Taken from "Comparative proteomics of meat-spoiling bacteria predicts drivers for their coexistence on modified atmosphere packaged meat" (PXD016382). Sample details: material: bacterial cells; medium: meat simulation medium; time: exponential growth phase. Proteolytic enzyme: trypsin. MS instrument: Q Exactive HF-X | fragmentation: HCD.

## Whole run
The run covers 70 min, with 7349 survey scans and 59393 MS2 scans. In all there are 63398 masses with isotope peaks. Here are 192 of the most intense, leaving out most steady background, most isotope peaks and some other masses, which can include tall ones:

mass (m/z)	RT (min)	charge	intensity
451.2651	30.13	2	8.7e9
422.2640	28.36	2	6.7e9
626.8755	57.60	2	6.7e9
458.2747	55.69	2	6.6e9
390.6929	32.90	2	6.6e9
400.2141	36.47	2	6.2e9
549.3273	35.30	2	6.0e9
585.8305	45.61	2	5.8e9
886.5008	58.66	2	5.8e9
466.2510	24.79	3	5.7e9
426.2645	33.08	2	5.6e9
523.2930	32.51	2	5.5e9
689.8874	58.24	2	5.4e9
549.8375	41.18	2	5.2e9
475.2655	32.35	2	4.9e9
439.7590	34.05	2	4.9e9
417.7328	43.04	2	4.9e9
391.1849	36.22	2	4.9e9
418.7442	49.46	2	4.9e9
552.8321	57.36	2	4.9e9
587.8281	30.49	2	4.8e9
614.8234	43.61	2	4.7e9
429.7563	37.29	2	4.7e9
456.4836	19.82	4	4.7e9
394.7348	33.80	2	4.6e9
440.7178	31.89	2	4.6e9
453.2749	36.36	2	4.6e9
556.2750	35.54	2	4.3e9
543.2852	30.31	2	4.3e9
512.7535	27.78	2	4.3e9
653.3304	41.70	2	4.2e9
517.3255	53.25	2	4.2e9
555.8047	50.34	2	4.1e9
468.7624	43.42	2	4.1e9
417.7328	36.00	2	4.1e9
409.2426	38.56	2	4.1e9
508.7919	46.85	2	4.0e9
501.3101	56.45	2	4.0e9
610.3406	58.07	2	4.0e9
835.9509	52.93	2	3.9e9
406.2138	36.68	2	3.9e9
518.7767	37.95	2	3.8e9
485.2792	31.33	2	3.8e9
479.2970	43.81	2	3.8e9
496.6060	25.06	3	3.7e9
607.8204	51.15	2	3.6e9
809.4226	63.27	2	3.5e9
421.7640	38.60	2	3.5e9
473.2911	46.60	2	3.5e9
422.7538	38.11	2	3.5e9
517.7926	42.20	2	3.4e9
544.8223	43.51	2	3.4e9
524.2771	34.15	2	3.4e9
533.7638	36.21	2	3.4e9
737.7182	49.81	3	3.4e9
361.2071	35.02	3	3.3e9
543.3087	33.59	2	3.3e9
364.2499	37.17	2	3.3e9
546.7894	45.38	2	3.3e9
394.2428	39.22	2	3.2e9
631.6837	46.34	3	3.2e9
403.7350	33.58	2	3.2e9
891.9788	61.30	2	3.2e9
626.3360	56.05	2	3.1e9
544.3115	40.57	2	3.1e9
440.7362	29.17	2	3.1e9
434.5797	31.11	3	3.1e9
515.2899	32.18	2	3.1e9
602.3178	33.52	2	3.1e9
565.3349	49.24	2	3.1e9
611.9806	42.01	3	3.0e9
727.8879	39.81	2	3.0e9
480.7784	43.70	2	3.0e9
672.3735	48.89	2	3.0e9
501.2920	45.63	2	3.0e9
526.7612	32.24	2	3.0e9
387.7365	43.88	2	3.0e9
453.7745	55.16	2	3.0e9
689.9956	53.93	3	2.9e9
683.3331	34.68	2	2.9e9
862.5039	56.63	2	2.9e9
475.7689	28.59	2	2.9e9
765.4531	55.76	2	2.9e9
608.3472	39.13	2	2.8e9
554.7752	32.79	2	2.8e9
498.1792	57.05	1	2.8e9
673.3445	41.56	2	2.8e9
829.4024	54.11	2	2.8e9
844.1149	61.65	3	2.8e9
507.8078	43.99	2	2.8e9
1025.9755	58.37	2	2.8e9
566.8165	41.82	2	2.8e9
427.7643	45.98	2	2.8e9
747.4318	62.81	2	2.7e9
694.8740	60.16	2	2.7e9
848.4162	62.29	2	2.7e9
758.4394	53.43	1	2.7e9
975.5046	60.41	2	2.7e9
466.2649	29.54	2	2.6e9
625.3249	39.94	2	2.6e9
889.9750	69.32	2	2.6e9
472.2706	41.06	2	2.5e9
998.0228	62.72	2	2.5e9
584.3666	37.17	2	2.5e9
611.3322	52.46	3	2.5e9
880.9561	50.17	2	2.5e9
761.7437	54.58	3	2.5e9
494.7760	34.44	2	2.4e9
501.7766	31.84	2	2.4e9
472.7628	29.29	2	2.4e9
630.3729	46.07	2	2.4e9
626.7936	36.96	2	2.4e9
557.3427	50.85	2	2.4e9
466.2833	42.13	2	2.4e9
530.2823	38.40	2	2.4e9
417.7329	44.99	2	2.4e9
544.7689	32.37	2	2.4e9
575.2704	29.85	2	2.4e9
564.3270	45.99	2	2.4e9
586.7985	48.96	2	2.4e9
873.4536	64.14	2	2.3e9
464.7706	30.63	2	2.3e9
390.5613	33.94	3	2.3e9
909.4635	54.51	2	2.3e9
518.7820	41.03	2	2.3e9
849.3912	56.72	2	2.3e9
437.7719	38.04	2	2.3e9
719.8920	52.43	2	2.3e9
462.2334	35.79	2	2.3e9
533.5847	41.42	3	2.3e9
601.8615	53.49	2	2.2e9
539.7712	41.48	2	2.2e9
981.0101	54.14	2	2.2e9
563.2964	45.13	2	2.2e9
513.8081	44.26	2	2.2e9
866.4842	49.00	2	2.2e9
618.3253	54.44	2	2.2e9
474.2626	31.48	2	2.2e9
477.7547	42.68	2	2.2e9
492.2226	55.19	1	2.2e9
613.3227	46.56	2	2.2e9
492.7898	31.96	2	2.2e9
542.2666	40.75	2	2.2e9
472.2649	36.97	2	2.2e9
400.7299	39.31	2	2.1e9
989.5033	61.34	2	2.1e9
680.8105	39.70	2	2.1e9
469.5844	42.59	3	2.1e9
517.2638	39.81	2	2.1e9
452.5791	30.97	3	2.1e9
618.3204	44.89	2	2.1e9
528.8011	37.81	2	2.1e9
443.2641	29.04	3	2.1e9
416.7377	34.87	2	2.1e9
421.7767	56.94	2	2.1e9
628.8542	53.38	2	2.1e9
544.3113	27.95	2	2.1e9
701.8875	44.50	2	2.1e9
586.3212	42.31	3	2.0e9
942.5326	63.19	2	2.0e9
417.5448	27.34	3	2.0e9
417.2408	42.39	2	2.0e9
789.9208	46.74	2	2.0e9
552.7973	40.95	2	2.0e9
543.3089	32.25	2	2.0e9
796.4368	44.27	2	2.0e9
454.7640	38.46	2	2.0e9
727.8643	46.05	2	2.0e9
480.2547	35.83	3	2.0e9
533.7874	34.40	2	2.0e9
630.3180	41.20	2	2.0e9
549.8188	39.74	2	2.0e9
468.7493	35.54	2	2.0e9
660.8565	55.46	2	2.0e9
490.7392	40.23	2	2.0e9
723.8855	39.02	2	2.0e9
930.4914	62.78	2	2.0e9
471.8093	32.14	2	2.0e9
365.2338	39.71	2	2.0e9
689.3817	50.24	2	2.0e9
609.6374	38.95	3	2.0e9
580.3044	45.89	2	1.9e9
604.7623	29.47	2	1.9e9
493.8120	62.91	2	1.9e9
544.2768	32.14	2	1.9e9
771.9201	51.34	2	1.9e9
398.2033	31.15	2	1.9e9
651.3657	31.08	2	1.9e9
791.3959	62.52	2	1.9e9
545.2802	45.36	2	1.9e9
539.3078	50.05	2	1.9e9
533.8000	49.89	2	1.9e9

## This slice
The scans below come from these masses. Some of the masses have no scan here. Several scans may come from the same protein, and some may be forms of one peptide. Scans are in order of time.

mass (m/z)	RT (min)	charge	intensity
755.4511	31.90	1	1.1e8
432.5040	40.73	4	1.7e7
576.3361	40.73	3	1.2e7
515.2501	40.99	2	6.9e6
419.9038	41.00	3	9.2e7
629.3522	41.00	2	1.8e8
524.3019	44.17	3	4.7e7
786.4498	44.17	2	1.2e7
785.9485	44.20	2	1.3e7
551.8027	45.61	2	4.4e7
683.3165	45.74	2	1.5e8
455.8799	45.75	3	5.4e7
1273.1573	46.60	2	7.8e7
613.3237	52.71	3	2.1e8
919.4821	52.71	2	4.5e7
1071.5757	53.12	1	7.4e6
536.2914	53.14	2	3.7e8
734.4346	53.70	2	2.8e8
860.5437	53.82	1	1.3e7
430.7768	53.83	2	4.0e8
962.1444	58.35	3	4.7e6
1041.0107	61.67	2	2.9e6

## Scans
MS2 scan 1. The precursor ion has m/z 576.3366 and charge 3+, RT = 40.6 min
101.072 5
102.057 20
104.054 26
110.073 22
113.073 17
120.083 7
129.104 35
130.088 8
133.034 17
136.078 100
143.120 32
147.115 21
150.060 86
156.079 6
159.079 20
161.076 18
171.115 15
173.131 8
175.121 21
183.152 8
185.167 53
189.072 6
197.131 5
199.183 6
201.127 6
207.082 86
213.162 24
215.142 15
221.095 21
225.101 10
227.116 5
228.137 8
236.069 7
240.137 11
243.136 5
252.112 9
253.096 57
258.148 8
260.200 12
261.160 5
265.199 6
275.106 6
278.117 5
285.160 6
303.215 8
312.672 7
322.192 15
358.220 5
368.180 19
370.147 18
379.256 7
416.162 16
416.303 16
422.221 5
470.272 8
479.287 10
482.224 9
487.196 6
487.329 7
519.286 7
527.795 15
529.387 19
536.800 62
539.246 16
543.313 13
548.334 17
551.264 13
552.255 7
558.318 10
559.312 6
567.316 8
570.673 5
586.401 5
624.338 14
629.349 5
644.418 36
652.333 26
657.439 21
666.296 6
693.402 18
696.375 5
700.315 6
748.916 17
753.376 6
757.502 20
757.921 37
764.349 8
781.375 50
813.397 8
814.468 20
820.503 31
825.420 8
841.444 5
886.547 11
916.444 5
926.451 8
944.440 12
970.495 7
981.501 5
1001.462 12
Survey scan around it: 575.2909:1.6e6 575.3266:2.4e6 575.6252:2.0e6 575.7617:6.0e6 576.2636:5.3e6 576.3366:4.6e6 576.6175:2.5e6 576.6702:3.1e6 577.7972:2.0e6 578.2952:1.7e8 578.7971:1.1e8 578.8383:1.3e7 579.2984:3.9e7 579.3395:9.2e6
Marked peaks: {"y1 +R": 175.121, "y2 +K": 303.215, "y3 +L": 416.303, "y4 +I": 529.387, "y4 2+": 265.199, "y5 +D": 644.418, "y6 +L": 757.502, "y6 2+": 379.256, "y7 +E": 886.547, "y10 2+ +NEQ": 629.349, "y11 2+ +K": 693.402, "y12 2+ +E": 757.921, "y13 2+ +L": 814.468, "y13 3+": 543.313, "b2 +VL": 213.162, "b7": 841.444, "b8 +E": 970.495, "y12-H2O 2+": 748.916, "b5-NH3": 567.316, "a2": 185.167, "imm. Q": 101.072, "imm. E": 102.057}
Rank 1: VLEKNEQELDILKR
P(correct): 99%
Also possible: none

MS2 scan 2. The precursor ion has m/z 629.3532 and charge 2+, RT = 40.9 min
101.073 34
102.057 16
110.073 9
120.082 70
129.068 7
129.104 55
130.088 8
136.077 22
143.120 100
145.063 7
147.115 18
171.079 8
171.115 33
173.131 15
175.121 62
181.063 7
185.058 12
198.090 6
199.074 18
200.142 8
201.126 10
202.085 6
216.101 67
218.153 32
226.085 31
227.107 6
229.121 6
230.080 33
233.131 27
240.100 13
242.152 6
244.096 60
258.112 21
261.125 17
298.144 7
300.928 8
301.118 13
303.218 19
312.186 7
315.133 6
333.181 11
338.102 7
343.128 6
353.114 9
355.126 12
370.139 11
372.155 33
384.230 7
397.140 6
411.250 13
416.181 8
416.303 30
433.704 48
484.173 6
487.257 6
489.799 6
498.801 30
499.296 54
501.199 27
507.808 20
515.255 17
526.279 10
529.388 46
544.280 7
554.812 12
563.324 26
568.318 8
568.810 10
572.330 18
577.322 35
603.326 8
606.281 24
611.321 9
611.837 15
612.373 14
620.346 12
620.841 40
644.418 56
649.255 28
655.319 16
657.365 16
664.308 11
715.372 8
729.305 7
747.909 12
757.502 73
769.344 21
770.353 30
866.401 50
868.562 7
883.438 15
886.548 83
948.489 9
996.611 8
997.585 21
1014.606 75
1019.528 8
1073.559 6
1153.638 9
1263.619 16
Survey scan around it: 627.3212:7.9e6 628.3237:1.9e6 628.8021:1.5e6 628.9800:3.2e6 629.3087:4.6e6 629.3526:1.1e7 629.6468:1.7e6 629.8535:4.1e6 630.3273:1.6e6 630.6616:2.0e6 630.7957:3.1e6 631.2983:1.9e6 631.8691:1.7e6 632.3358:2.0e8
Against scan 1, the neutral mass is about 469.30 Da lighter. Recurring here: scan 1's y1, y2, y3, y4, y5, y6 and y7. Moved by the same mass: that scan's b7 to 372.155 (b3 here), b8 to 501.199 (b4 here).
Marked peaks: {"y1 +R": 175.121, "y2 +K": 303.218, "y3 +L": 416.303, "y4 +I": 529.388, "y5 +D": 644.418, "y6 +L": 757.502, "y7 +E": 886.548, "y8 +Q": 1014.606, "y8 2+": 507.808, "y9 2+ +E": 572.330, "b2 +NE": 244.096, "b3 +Q": 372.155, "b4 +E": 501.199, "y8-NH3": 997.585, "y8-H2O 2+": 498.801, "y8-NH3 2+": 499.296, "y9-H2O 2+": 563.324, "b2-H2O": 226.085, "b3-NH3": 355.126, "b4-NH3": 484.173, "a2": 216.101, "prec-H2O 2+": 620.346, "prec-NH3 2+": 620.841, "internal-LD-CO": 201.126, "internal-LD": 229.121, "internal-EQ-H2O": 240.100, "internal-EQ": 258.112, "imm. Q": 101.073, "imm. E": 102.057}
Rank 1: NEQELDILKR
P(correct): 99%
Also possible: none

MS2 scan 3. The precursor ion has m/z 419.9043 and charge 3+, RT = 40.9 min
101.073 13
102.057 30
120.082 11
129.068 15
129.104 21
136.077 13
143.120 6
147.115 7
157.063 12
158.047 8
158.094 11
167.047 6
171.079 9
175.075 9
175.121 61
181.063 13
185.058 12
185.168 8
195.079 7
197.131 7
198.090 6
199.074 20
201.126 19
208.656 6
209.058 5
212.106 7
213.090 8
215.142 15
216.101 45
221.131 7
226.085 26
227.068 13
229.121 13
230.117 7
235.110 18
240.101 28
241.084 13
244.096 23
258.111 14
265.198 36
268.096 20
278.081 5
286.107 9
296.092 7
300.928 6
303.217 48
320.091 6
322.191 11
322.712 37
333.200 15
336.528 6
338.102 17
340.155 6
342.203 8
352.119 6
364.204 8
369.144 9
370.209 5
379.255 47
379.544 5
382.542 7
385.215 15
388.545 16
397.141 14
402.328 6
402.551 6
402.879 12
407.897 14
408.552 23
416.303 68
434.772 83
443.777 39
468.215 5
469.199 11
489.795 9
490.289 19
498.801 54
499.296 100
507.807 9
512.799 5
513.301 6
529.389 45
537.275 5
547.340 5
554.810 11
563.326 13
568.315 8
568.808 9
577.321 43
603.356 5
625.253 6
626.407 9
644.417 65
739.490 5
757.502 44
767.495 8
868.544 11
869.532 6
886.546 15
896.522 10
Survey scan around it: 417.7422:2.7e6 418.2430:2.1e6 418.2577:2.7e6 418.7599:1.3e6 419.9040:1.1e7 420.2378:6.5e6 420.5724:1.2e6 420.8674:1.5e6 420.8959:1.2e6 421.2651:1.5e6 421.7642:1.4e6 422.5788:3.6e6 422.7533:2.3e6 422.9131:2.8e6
Same neutral mass as scan 2, at another charge and at about the same time. The peaks in common include that scan's y1, y2, y3, y4, y5, y6, y7 and y8 2+.
Marked peaks: {"y1 +R": 175.121, "y2 +K": 303.217, "y3 +L": 416.303, "y3 2+": 208.656, "y4 +I": 529.389, "y4 2+": 265.198, "y5 +D": 644.417, "y5 2+": 322.712, "y6 +L": 757.502, "y6 2+": 379.255, "y7 +E": 886.546, "y7 2+": 443.777, "y8 2+ +Q": 507.807, "b2 +NE": 244.096, "y1-NH3": 158.094, "y5-H2O": 626.407, "y6-H2O": 739.490, "y7-H2O": 868.544, "y7-H2O 2+": 434.772, "y8-H2O 2+": 498.801, "y8-NH3 2+": 499.296, "y9-H2O 2+": 563.326, "b2-H2O": 226.085, "b2-NH3": 227.068, "a2": 216.101, "internal-LD-CO": 201.126, "internal-LD": 229.121, "internal-EQ-CO": 230.117, "internal-EQ-H2O": 240.101, "internal-EQ": 258.111, "imm. Q": 101.073, "imm. E": 102.057}
Rank 1: NEQELDILKR
P(correct): 99%
Also possible: none

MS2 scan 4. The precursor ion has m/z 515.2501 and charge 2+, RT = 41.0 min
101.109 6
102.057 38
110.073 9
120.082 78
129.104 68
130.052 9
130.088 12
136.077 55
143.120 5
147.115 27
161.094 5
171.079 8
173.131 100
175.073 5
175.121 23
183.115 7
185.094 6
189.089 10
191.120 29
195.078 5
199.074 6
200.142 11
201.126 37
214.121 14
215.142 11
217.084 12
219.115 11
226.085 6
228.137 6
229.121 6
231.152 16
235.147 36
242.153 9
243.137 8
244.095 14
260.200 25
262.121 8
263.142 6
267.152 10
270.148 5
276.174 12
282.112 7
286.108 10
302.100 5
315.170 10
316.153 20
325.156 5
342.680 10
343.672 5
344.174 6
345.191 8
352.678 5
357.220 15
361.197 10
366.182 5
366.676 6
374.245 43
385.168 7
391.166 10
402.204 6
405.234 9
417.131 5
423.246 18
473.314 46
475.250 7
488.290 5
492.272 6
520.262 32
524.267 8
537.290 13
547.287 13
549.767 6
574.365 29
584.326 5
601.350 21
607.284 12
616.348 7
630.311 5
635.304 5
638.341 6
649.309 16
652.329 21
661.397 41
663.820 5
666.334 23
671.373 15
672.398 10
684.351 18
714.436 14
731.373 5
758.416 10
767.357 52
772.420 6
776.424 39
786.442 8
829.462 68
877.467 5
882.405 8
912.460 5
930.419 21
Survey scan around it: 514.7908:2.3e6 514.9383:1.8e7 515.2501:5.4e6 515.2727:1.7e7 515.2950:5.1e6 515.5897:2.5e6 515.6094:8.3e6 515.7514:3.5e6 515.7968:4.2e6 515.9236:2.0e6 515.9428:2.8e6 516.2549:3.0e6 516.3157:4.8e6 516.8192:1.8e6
Marked peaks: {"y1 +R": 175.121, "y2 +W": 361.197, "y3 +Y": 524.267, "y4 +Q": 652.329, "y5 +D": 767.357, "y6 +Y": 930.419, "b2 +VY": 263.142, "y2-NH3": 344.174, "y4-NH3": 635.304, "a2": 235.147, "imm. Y": 136.077}
Rank 1: VYDQYWR
P(correct): 90%
Also possible: none
Apparently also in the isolation window: KFFNETDSTVNLK (3+, m/z 514.94): y1 147.115, y2 260.200, b2 276.174, y3 374.245, b3 423.246, y4 473.314, b4 537.290, y5 574.365, y6 661.397, b5 666.334, y7 776.424, y8 877.467, b7 882.405

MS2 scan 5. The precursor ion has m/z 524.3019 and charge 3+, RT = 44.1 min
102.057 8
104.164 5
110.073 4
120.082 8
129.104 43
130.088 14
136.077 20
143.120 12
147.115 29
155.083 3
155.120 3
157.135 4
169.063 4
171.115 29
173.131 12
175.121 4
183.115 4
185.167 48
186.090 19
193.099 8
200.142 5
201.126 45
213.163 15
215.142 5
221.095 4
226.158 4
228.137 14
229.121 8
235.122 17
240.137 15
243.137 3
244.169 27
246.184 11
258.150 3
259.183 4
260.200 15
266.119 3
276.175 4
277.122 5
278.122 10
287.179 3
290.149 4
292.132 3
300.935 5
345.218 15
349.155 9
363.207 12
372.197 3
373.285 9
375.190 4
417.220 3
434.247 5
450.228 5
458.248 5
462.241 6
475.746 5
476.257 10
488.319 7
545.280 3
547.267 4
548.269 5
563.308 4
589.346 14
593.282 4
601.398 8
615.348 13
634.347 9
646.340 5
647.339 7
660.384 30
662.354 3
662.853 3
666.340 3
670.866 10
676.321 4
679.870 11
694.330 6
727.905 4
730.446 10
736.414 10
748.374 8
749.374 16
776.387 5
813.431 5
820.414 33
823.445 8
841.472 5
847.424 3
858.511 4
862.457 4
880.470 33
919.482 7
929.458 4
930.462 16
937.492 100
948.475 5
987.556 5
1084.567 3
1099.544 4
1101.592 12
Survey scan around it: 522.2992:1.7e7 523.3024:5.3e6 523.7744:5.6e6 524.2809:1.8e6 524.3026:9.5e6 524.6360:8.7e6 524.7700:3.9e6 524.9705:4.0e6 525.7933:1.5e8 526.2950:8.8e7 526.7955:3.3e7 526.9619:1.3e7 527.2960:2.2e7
Relative to scan 1, the neutral mass is about 156.10 Da lighter. The peaks in common include that scan's b2. Moved by the same mass: that scan's y2 to 147.115 (y1 here), y3 to 260.200 (y2 here), y4 to 373.285 (y3 here), y5 to 488.319 (y4 here), y6 to 601.398 (y5 here).
Marked peaks: {"y1 +K": 147.115, "y2 +L": 260.200, "y3 +I": 373.285, "y4 +D": 488.319, "y5 +L": 601.398, "y6 +E": 730.446, "y7 +Q": 858.511, "y8 +E": 987.556, "y9 +N": 1101.592, "y10 2+ +K": 615.348, "y11 2+ +E": 679.870, "y12 2+ +L": 736.414, "b2 +VL": 213.163, "y1-H2O": 129.104, "y1-NH3": 130.088, "y7-NH3": 841.472, "y9-NH3": 1084.567, "y11-H2O 2+": 670.866, "y12-NH3 2+": 727.905, "b7-H2O": 823.445, "a2": 185.167, "imm. E": 102.057}
Rank 1: VLEKNEQELDILK
P(correct): 99%
Also possible: none

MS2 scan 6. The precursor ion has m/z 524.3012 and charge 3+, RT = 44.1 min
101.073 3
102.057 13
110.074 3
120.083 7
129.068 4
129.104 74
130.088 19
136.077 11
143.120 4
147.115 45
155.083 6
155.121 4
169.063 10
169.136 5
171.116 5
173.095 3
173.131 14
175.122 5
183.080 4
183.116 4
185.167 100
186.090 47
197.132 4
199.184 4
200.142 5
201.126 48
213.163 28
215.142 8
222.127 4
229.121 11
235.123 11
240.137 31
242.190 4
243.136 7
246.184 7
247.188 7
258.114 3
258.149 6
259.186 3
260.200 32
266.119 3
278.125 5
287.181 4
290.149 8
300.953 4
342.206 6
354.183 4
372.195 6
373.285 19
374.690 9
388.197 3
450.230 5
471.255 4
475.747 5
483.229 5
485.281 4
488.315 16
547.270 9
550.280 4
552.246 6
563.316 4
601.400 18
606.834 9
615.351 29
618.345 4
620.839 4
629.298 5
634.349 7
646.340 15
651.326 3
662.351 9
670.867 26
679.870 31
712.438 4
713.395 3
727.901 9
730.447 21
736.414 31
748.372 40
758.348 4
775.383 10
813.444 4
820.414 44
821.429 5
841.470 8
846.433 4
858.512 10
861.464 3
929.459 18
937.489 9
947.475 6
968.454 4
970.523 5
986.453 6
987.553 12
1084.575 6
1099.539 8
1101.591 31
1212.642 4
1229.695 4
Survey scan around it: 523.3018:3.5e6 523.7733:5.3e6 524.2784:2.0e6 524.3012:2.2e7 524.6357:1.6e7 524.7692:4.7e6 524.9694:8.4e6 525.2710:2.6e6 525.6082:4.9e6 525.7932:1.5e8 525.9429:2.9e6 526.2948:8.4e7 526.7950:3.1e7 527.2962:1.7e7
Same precursor as scan 5 and at about the same time. Recurring here: that scan's y5, y6, y7, y8, y9, y10 2+, y11 2+ and y12 2+.
Marked peaks: {"y1 +K": 147.115, "y2 +L": 260.200, "y3 +I": 373.285, "y4 +D": 488.315, "y5 +L": 601.400, "y6 +E": 730.447, "y7 +Q": 858.512, "y8 +E": 987.553, "y9 +N": 1101.591, "y10 +K": 1229.695, "y10 2+": 615.351, "y11 2+ +E": 679.870, "y12 2+ +L": 736.414, "b2 +VL": 213.163, "b3 +E": 342.206, "b6 +KNE": 713.395, "y1-H2O": 129.104, "y1-NH3": 130.088, "y2-H2O": 242.190, "y6-H2O": 712.438, "y7-NH3": 841.470, "y8-NH3": 970.523, "y9-NH3": 1084.575, "y10-NH3 2+": 606.834, "y11-H2O 2+": 670.867, "y12-NH3 2+": 727.901, "a2": 185.167, "internal-LD-CO": 201.126, "internal-LE-CO": 215.142, "internal-LD": 229.121, "internal-EK-H2O": 240.137, "internal-LE": 243.136, "internal-EQ": 258.114, "internal-EK": 258.149, "internal-EKN-H2O": 354.183, "internal-EKN": 372.195, "internal-ELDI": 471.255, "internal-LEKN": 485.281, "imm. Q": 101.073, "imm. E": 102.057}
Rank 1: VLEKNEQELDILK
P(correct): 99%
Also possible: none

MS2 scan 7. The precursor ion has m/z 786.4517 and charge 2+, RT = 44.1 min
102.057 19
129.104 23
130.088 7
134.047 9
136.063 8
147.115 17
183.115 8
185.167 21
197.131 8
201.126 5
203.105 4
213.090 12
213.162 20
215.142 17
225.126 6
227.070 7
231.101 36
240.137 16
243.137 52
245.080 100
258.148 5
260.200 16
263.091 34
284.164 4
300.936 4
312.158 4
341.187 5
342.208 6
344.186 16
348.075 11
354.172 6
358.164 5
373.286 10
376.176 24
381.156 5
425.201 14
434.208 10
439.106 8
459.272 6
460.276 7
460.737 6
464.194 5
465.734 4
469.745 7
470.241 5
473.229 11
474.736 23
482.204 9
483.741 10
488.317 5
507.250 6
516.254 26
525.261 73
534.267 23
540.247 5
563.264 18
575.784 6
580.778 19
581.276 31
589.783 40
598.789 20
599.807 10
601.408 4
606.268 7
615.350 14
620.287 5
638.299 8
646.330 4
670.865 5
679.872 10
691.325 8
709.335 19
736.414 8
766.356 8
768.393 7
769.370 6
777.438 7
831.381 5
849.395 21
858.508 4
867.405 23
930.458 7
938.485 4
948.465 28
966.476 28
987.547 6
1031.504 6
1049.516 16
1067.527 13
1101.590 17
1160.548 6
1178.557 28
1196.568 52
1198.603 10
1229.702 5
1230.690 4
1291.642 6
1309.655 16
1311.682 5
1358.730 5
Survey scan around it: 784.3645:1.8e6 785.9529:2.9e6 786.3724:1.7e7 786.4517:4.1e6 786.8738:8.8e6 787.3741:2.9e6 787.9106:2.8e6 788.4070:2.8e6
Marked peaks: {"y1 +K": 147.115, "y2 +L": 260.200, "y3 +I": 373.286, "y4 +D": 488.317, "y5 +L": 601.408, "y7 +QE": 858.508, "y8 +E": 987.547, "y9 +N": 1101.590, "y10 +K": 1229.702, "y10 2+": 615.350, "y11 +E": 1358.730, "y11 2+": 679.872, "y12 2+ +L": 736.414, "b2 +VL": 213.162, "b3 +E": 342.208, "b10": 1198.603, "b10 2+": 599.807, "b11 +I": 1311.682, "y1-H2O": 129.104, "y1-NH3": 130.088, "y11-H2O 2+": 670.865, "a2": 185.167, "prec-NH3 2+": 777.438, "imm. E": 102.057}
Rank 1: VLEKNEQELDILK with an M+1 precursor
P(correct): 90%
Also possible: none

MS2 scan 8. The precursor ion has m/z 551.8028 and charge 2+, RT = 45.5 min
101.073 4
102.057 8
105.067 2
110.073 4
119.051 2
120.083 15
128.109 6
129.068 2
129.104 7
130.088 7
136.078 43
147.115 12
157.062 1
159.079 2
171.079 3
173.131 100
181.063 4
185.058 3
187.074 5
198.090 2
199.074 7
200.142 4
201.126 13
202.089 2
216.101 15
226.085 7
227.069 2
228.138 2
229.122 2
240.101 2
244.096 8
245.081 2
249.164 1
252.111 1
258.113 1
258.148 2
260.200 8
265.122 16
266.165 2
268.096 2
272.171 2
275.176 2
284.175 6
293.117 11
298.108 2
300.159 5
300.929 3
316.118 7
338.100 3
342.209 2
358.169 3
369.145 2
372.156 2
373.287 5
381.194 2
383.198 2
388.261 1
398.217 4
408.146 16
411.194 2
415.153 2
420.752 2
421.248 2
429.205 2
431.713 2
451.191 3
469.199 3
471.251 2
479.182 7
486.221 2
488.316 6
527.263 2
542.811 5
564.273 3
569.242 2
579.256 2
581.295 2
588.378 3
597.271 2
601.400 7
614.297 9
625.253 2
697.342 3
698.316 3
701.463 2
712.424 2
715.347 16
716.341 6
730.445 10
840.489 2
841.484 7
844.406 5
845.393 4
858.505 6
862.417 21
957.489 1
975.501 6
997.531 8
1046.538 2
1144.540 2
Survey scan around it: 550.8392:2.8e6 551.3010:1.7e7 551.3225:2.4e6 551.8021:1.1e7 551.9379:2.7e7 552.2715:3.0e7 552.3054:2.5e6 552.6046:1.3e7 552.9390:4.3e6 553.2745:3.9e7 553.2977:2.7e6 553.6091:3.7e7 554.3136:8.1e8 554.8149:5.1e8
Marked peaks: {"y1 +K": 147.115, "y2 +L": 260.200, "y3 +I": 373.287, "y4 +D": 488.316, "y5 +L": 601.400, "y6 +E": 730.445, "y7 +Q": 858.505, "b2 +NE": 244.096, "b3 +Q": 372.156, "y1-H2O": 129.104, "y1-NH3": 130.088, "y7-H2O": 840.489, "y7-NH3": 841.484, "y7-H2O 2+": 420.752, "b2-H2O": 226.085, "b2-NH3": 227.069, "a2": 216.101, "imm. Q": 101.073, "imm. E": 102.057}
Rank 1: NEQELDILK with an M+1 precursor
P(correct): 99%
Also possible: none

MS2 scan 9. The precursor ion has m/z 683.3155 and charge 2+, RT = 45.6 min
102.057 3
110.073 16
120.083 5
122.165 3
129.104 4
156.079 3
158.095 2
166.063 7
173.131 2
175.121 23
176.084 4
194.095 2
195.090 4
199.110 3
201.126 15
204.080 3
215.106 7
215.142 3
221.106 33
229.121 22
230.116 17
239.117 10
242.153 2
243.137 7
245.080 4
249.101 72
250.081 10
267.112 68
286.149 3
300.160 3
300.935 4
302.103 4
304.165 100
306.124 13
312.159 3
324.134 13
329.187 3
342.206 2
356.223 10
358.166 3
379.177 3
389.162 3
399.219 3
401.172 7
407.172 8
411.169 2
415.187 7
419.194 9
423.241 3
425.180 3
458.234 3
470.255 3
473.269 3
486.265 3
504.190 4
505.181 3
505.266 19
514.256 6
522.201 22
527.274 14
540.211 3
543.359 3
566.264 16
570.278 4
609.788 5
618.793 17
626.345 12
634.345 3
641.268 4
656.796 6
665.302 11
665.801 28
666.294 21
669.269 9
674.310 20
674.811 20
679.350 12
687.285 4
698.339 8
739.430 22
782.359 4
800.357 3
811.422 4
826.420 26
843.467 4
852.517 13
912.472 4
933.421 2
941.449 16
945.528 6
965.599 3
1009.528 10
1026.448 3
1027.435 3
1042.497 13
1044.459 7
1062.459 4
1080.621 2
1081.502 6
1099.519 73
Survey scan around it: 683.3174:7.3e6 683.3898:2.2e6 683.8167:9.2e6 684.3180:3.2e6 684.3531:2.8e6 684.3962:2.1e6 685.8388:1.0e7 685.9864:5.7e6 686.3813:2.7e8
Marked peaks: {"y1 +R": 175.121, "y2 +E": 304.165, "y3 +D": 419.194, "y4 +F": 566.264, "y5 +L": 679.350, "y6 +F": 826.420, "y7 +D": 941.449, "y8 +T": 1042.497, "y9 +G": 1099.519, "y10 2+ +H": 618.793, "b2 +EH": 267.112, "b3 +G": 324.134, "b4 +T": 425.180, "b5 +D": 540.211, "b6 +F": 687.285, "b9 +LFD": 1062.459, "y1-NH3": 158.095, "y9-H2O": 1081.502, "y10-H2O 2+": 609.788, "b2-H2O": 249.101, "b3-H2O": 306.124, "b4-H2O": 407.172, "b5-H2O": 522.201, "b6-H2O": 669.269, "b7-H2O": 782.359, "b9-H2O": 1044.459, "a1": 102.057, "a2": 239.117, "prec-H2O 2+": 674.310, "internal-HG": 195.090, "internal-DE": 245.080, "internal-HGTD": 411.169, "imm. H": 110.073, "imm. F": 120.083, "prec-H2O 2+ iso1": 674.811}
Rank 1: EHGTDFLFDER
P(correct): 99%
Also possible: none

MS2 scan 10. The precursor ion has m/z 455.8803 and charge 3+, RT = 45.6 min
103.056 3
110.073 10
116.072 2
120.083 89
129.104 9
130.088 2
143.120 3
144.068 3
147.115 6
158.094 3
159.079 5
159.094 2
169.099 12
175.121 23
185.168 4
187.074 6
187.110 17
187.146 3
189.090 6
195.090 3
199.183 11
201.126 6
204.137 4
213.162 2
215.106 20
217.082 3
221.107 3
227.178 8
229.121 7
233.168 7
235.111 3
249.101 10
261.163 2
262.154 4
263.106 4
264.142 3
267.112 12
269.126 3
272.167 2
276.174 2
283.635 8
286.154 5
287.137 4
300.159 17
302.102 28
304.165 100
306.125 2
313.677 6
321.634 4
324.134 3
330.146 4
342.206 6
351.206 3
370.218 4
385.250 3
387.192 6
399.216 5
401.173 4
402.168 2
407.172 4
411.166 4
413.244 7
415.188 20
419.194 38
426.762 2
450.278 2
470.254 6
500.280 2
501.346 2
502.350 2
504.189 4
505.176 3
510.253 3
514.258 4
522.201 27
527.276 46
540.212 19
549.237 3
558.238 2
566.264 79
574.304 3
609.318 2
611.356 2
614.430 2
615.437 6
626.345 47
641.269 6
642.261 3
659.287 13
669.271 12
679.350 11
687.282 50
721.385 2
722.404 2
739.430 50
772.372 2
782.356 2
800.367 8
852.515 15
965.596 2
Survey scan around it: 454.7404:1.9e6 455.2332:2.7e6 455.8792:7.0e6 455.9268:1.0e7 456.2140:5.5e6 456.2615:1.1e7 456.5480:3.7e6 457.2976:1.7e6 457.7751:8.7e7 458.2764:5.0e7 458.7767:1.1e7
The same neutral mass as scan 9, at another charge and at about the same time. Recurring here: scan 9's b3, b5, b6, y1, y2, y3, y4 and y5.
Marked peaks: {"y1 +R": 175.121, "y2 +E": 304.165, "y3 +D": 419.194, "y4 +F": 566.264, "y4 2+": 283.635, "y5 +L": 679.350, "b2 +EH": 267.112, "b3 +G": 324.134, "b5 +TD": 540.212, "b6 +F": 687.282, "b7 +L": 800.367, "y1-NH3": 158.094, "y2-H2O": 286.154, "y2-NH3": 287.137, "y3-NH3": 402.168, "y4-NH3": 549.237, "b2-H2O": 249.101, "b3-H2O": 306.125, "b4-H2O": 407.172, "b5-H2O": 522.201, "b6-H2O": 669.271, "b7-H2O": 782.356, "a6": 659.287, "a7": 772.372, "internal-GT": 159.079, "internal-HG": 195.090, "internal-FL-CO": 233.168, "internal-DF-CO": 235.111, "internal-FL": 261.163, "internal-DF": 263.106, "internal-HGTD": 411.166, "imm. H": 110.073, "imm. F": 120.083}
Rank 1: EHGTDFLFDER
P(correct): 99%
Also possible: none
Apparently also in the isolation window: VDADLIIVGAHSR (3+, m/z 455.93): b2 215.106, y2 262.154, y3 399.216, b4 401.173, y4 470.254, b5 514.258, y5 527.276, y6 626.345, y7 739.430, y8 852.515, y9 965.596

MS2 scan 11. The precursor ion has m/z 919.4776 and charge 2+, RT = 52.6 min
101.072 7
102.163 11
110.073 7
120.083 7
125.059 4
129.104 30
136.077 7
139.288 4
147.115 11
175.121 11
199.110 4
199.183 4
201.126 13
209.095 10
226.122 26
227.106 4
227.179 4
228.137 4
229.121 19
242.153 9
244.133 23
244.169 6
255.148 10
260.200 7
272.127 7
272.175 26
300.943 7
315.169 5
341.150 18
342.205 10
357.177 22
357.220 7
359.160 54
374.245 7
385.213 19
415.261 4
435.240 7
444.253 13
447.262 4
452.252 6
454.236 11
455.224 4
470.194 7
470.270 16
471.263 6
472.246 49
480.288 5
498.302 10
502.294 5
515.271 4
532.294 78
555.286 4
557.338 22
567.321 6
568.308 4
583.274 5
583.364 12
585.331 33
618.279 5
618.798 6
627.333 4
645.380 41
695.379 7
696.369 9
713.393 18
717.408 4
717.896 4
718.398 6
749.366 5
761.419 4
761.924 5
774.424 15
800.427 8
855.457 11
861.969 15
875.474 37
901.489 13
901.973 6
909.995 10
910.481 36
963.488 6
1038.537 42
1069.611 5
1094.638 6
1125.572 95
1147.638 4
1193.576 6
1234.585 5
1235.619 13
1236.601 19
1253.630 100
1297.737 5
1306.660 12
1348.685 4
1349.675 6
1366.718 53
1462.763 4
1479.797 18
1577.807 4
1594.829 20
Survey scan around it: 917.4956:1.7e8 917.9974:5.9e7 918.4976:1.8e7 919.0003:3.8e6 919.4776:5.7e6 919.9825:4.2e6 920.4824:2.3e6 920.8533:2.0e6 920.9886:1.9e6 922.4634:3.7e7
Marked peaks: {"y1 +R": 175.121, "y2 +P": 272.175, "y3 +Y": 435.240, "y4 +P": 532.294, "y5 +L": 645.380, "y6 +E": 774.424, "y7 +T": 875.474, "y8 +Y": 1038.537, "y9 +S": 1125.572, "y10 +Q": 1253.630, "y11 +L": 1366.718, "y12 +L": 1479.797, "y13 +D": 1594.829, "y14 2+ +K": 861.969, "b2 +DK": 244.133, "b3 +D": 359.160, "b4 +L": 472.246, "b5 +L": 585.331, "b6 +Q": 713.393, "b7 +S": 800.427, "b8 +Y": 963.488, "b10 +TE": 1193.576, "b11 +L": 1306.660, "y2-NH3": 255.148, "y4-NH3": 515.271, "y10-H2O": 1235.619, "y10-NH3": 1236.601, "y12-NH3": 1462.763, "y13-NH3": 1577.807, "b2-H2O": 226.122, "b2-NH3": 227.106, "b3-H2O": 341.150, "b4-H2O": 454.236, "b4-NH3": 455.224, "b5-H2O": 567.321, "b5-NH3": 568.308, "b6-H2O": 695.379, "b6-NH3": 696.369, "a4": 444.253, "a5": 557.338, "prec-H2O 2+": 910.481, "internal-LL-CO": 199.183, "internal-DL-CO": 201.126, "internal-LL": 227.179, "internal-DL": 229.121, "internal-LQ": 242.153, "internal-DLL": 342.205, "internal-KDL": 357.220, "internal-DLLQ": 470.270, "internal-LPYP": 471.263, "imm. Q": 101.072, "imm. Y": 136.077}
Rank 1: DKDLLQSYTELPYPR
P(correct): 90%
Also possible: none

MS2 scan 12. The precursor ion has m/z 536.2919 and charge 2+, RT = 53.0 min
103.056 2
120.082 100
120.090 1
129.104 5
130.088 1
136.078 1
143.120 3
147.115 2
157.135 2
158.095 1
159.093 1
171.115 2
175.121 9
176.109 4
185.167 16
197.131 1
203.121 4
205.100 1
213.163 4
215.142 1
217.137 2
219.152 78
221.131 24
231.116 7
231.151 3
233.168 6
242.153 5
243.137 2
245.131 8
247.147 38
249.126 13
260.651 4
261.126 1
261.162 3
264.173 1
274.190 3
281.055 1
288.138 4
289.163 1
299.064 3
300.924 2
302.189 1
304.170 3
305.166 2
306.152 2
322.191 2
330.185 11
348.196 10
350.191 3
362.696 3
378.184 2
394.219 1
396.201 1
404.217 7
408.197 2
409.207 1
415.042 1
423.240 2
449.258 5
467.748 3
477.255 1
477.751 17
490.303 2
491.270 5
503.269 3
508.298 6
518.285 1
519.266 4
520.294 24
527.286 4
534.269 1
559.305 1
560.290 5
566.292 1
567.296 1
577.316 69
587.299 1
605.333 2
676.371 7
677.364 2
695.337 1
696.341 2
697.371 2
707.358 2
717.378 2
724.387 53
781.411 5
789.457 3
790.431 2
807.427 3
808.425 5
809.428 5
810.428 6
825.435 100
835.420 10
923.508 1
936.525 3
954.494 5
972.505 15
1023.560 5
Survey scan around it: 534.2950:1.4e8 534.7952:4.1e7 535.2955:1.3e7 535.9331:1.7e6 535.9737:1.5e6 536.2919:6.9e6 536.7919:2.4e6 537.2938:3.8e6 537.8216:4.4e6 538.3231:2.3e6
Marked peaks: {"y1 +R": 175.121, "y2 +F": 322.191, "y3 +T": 423.240, "y4 +P": 520.294, "y4 2+": 260.651, "y5 +G": 577.316, "y5 2+": 289.163, "y6 +F": 724.387, "y6 2+": 362.696, "y7 +T": 825.435, "y8 +F": 972.505, "b2 +VF": 247.147, "b3 +T": 348.196, "y1-NH3": 158.095, "y2-NH3": 305.166, "y4-NH3": 503.269, "y5-H2O": 559.305, "y5-NH3": 560.290, "y6-NH3": 707.358, "y7-H2O": 807.427, "y7-H2O 2+": 404.217, "y8-H2O": 954.494, "y8-H2O 2+": 477.751, "b3-H2O": 330.185, "b4-H2O": 477.255, "a2": 219.152, "prec-H2O 2+": 527.286, "internal-FG": 205.100, "internal-FT-CO": 221.131, "internal-FT-H2O": 231.116, "internal-FT": 249.126, "imm. F": 120.082}
Rank 1: VFTFGPTFR
P(correct): 99%
Also possible: none

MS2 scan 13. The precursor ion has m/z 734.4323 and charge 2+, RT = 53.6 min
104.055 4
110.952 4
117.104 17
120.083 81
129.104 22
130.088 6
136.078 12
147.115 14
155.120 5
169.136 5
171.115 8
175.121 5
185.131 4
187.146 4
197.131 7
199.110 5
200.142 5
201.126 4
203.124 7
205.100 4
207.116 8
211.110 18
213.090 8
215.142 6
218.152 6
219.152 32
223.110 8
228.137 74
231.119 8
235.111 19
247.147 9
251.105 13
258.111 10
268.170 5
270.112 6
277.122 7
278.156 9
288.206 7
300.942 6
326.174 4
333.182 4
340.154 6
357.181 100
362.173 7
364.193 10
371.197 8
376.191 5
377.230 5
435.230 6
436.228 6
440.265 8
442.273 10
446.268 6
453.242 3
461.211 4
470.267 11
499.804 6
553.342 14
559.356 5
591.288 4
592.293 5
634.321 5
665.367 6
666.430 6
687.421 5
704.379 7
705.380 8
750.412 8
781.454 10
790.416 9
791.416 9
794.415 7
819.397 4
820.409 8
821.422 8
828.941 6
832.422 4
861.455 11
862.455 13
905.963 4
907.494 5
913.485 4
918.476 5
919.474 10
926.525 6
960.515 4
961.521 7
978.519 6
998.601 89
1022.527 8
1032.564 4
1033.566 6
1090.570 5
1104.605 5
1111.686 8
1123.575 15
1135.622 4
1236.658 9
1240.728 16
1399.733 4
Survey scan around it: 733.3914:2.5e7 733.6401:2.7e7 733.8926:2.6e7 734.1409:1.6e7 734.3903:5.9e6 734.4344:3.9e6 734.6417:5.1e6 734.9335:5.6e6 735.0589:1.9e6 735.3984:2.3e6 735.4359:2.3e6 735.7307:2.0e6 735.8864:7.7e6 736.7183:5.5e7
Marked peaks: {"y1 +K": 147.115, "y2 +A": 218.152, "y3 +D": 333.182, "y4 +I": 446.268, "y5 +I": 559.356, "y9": 998.601, "y9 2+": 499.804, "y10 +I": 1111.686, "y11 +E": 1240.728, "b2 +VQ": 228.137, "b3 +E": 357.181, "b4 +I": 470.267, "b7 +PTI": 781.454, "y1-H2O": 129.104, "y1-NH3": 130.088, "y2-NH3": 201.126, "y8-H2O 2+": 442.273, "b2-NH3": 211.110, "b3-NH3": 340.154, "b4-NH3": 453.242, "a2": 200.142, "internal-QEI": 371.197, "internal-PTIQI": 553.342, "internal-PTIQII": 666.430}
Rank 1: VQEIPTIQIIDAK
P(correct): 99%
Also possible: none
Apparently also in the isolation window: FVDAISAVYTADKAPLETYK (3+, m/z 734.72): b2 247.147, b3 362.173, y6 750.412, y11 1236.658, y12 1399.733

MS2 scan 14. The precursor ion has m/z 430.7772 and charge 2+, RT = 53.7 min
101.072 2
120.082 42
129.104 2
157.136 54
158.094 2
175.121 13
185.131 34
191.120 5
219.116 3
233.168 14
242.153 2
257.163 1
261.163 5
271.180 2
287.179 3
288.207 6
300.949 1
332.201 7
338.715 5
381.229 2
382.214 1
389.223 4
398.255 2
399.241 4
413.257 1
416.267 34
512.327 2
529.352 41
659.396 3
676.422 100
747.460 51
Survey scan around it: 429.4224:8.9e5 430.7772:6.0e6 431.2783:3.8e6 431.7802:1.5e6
Marked peaks: {"y1 +R": 175.121, "y2 +L": 288.207, "y3 +Q": 416.267, "y4 +L": 529.352, "y5 +F": 676.422, "y5 2+": 338.715, "y6 +A": 747.460, "b2 +LA": 185.131, "b3 +F": 332.201, "y1-NH3": 158.094, "y2-NH3": 271.180, "y3-H2O": 398.255, "y3-NH3": 399.241, "y4-NH3": 512.327, "y5-NH3": 659.396, "a2": 157.136, "internal-AF-CO": 191.120, "internal-AF": 219.116, "internal-FL-CO": 233.168, "internal-LQ": 242.153, "internal-FL": 261.163, "internal-FLQ": 389.223, "imm. Q": 101.072, "imm. F": 120.082}
Rank 1: LAFLQLR
P(correct): 98%
Also possible: none

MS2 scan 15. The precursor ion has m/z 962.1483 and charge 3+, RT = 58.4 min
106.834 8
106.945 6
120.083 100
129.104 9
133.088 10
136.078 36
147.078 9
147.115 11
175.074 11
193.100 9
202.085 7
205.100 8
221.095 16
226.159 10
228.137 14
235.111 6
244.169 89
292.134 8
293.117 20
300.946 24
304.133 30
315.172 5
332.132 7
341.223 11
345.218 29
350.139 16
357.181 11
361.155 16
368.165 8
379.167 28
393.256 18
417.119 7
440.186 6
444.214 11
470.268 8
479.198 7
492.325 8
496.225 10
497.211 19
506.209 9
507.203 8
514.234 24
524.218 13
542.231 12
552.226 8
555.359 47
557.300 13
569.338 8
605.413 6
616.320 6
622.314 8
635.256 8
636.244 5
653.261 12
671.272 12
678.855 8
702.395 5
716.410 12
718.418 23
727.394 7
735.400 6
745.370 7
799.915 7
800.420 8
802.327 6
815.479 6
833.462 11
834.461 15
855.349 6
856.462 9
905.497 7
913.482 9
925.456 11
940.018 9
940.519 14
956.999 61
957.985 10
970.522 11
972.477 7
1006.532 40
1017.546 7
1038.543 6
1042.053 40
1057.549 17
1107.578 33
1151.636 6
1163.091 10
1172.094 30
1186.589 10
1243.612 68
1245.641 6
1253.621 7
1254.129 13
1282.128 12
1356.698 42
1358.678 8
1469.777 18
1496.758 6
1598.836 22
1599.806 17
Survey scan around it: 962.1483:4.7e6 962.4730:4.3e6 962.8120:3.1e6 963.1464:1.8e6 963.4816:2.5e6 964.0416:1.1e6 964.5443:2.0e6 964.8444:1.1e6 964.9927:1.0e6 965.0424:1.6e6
Marked peaks: {"y1 +K": 147.115, "y2 +P": 244.169, "y3 +T": 345.218, "y5 +PI": 555.359, "y6 +Y": 718.418, "y7 +D": 833.462, "y8 +H": 970.522, "y9 +S": 1057.549, "y10 +E": 1186.589, "y11 +G": 1243.612, "y11 2+": 622.314, "y12 +I": 1356.698, "y12 2+": 678.855, "y13 +I": 1469.777, "y13 2+": 735.400, "y14 +E": 1598.836, "y14 2+": 799.915, "y15 2+ +I": 856.462, "y16 2+ +N": 913.482, "y17 2+ +S": 956.999, "y18 2+ +V": 1006.532, "y19 2+ +A": 1042.053, "y20 2+ +M": 1107.578, "y21 2+ +E": 1172.094, "y22 2+ +Y": 1253.621, "y23 2+ +G": 1282.128, "b2 +SS": 175.074, "b4 +FG": 379.167, "b5 +Y": 542.231, "b6 +E": 671.272, "b7 +M": 802.327, "y1-H2O": 129.104, "y2-H2O": 226.159, "y21-H2O 2+": 1163.091, "b3-H2O": 304.133, "b4-H2O": 361.155, "b5-H2O": 524.218, "b6-H2O": 653.261, "b8-H2O": 855.349, "a2": 147.078, "a5": 514.234, "internal-GY-CO": 193.100, "internal-SN": 202.085, "internal-FG": 205.100, "internal-GY": 221.095, "internal-NI": 228.137, "internal-SF": 235.111, "internal-SFG": 292.134, "internal-YE": 293.117, "internal-SNI": 315.172, "internal-EMA": 332.132, "internal-GYE": 350.139, "internal-NIE": 357.181, "internal-FGY": 368.165, "internal-SNIE": 444.214, "internal-NIEI": 470.268, "internal-FGYE": 497.211, "imm. F": 120.083, "imm. Y": 136.078, "y14 2+ iso1": 800.420, "y22 2+ iso1": 1254.129}
Rank 1: SSFGYEMAVSNIEIIGESHDYPITPK
P(correct): 90%
Also possible: none

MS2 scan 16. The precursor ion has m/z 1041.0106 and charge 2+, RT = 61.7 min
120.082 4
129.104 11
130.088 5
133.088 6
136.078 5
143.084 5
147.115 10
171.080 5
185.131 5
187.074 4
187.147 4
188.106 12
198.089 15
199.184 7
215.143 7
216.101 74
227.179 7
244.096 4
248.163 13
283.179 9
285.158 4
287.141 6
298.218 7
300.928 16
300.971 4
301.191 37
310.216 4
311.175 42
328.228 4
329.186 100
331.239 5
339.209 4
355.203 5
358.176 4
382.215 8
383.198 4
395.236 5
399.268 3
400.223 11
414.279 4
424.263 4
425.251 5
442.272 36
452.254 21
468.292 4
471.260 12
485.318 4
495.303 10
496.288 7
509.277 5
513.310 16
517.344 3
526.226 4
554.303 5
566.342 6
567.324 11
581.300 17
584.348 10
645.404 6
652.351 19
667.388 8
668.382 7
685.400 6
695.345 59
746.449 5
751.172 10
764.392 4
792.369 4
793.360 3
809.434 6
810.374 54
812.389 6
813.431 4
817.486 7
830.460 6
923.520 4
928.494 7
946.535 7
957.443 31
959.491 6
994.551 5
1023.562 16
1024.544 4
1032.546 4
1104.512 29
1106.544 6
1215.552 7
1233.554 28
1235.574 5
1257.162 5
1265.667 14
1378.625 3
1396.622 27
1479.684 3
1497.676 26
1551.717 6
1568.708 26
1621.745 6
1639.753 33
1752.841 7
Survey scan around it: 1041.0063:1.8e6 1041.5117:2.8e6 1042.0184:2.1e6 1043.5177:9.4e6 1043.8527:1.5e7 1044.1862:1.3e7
Marked peaks: {"y1 +K": 147.115, "y2 +T": 248.163, "y3 +F": 395.236, "y4 +G": 452.254, "y5 +E": 581.300, "y6 +N": 695.345, "y7 +N[Deamidated]": 810.374, "y8 +F": 957.443, "y9 +F": 1104.512, "y10 +E": 1233.554, "y11 +Y": 1396.622, "y12 +T": 1497.676, "y13 +A": 1568.708, "y14 +A": 1639.753, "y15 +I": 1752.841, "b2 +NT": 216.101, "b3 +L": 329.186, "b4 +I": 442.272, "b5 +A": 513.310, "b6 +A": 584.348, "b7 +T": 685.400, "y1-H2O": 129.104, "y1-NH3": 130.088, "y7-H2O": 792.369, "y10-H2O": 1215.552, "y11-H2O": 1378.625, "y14-H2O": 1621.745, "b2-H2O": 198.089, "b3-H2O": 311.175, "b4-H2O": 424.263, "b5-H2O": 495.303, "b5-NH3": 496.288, "b6-H2O": 566.342, "b6-NH3": 567.324, "b7-H2O": 667.388, "b8-H2O": 830.460, "b9-H2O": 959.491, "a2": 188.106, "a3": 301.191, "a4": 414.279, "a5": 485.318, "internal-AA": 143.084, "internal-IA": 185.131, "internal-EG": 187.074, "internal-TL-CO": 187.147, "internal-LI-CO": 199.184, "internal-TL": 215.143, "internal-LI": 227.179, "internal-NE": 244.096, "internal-LIA": 298.218, "internal-TLI-H2O": 310.216, "internal-TLI": 328.228, "internal-TLIA": 399.268, "imm. F": 120.082, "imm. Y": 136.078}
Rank 1: NTLIAATYEFFN[Deamidated]NEGFTK
P(correct): 98%
Also possible: none

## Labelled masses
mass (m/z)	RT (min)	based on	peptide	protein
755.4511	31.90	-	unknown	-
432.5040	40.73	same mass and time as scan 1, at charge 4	VLEKNEQELDILKR	asnS
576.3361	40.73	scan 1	VLEKNEQELDILKR	asnS
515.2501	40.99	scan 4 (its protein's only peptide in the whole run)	VYDQYWR	Rhomboid family intramembrane serine protease (A0A9Q3SWQ9) (rests on one peptide)
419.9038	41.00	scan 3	NEQELDILKR	asnS
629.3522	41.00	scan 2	NEQELDILKR	asnS
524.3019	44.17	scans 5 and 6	VLEKNEQELDILK	asnS
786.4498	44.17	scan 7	VLEKNEQELDILK with an M+1 precursor	asnS
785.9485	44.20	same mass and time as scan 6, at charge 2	VLEKNEQELDILK	asnS
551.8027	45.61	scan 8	NEQELDILK with an M+1 precursor	asnS
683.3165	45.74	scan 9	EHGTDFLFDER	asnS
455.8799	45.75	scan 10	EHGTDFLFDER	asnS
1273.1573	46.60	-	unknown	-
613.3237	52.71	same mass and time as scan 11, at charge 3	DKDLLQSYTELPYPR	asnS
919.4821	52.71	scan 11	DKDLLQSYTELPYPR	asnS
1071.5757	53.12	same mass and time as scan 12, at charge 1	VFTFGPTFR	asnS
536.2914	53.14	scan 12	VFTFGPTFR	asnS
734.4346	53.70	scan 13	VQEIPTIQIIDAK	asnS
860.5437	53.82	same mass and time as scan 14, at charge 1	LAFLQLR	asnS
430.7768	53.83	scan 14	LAFLQLR	asnS
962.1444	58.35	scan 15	SSFGYEMAVSNIEIIGESHDYPITPK	asnS
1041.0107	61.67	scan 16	NTLIAATYEFFN[Deamidated]NEGFTK	asnS

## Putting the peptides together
- Scans 1, 2, 3, 5, 6, 7, 8, 9, 10, 11, 12, 13, 14, 15 and 16: 11 peptides of Asparagine--tRNA ligase (asnS, A0A9Q3SYT0). These scans cover residues 2-14, 36-42, 86-122, 139-156, 203-211 and 254-282 of its 435 residues.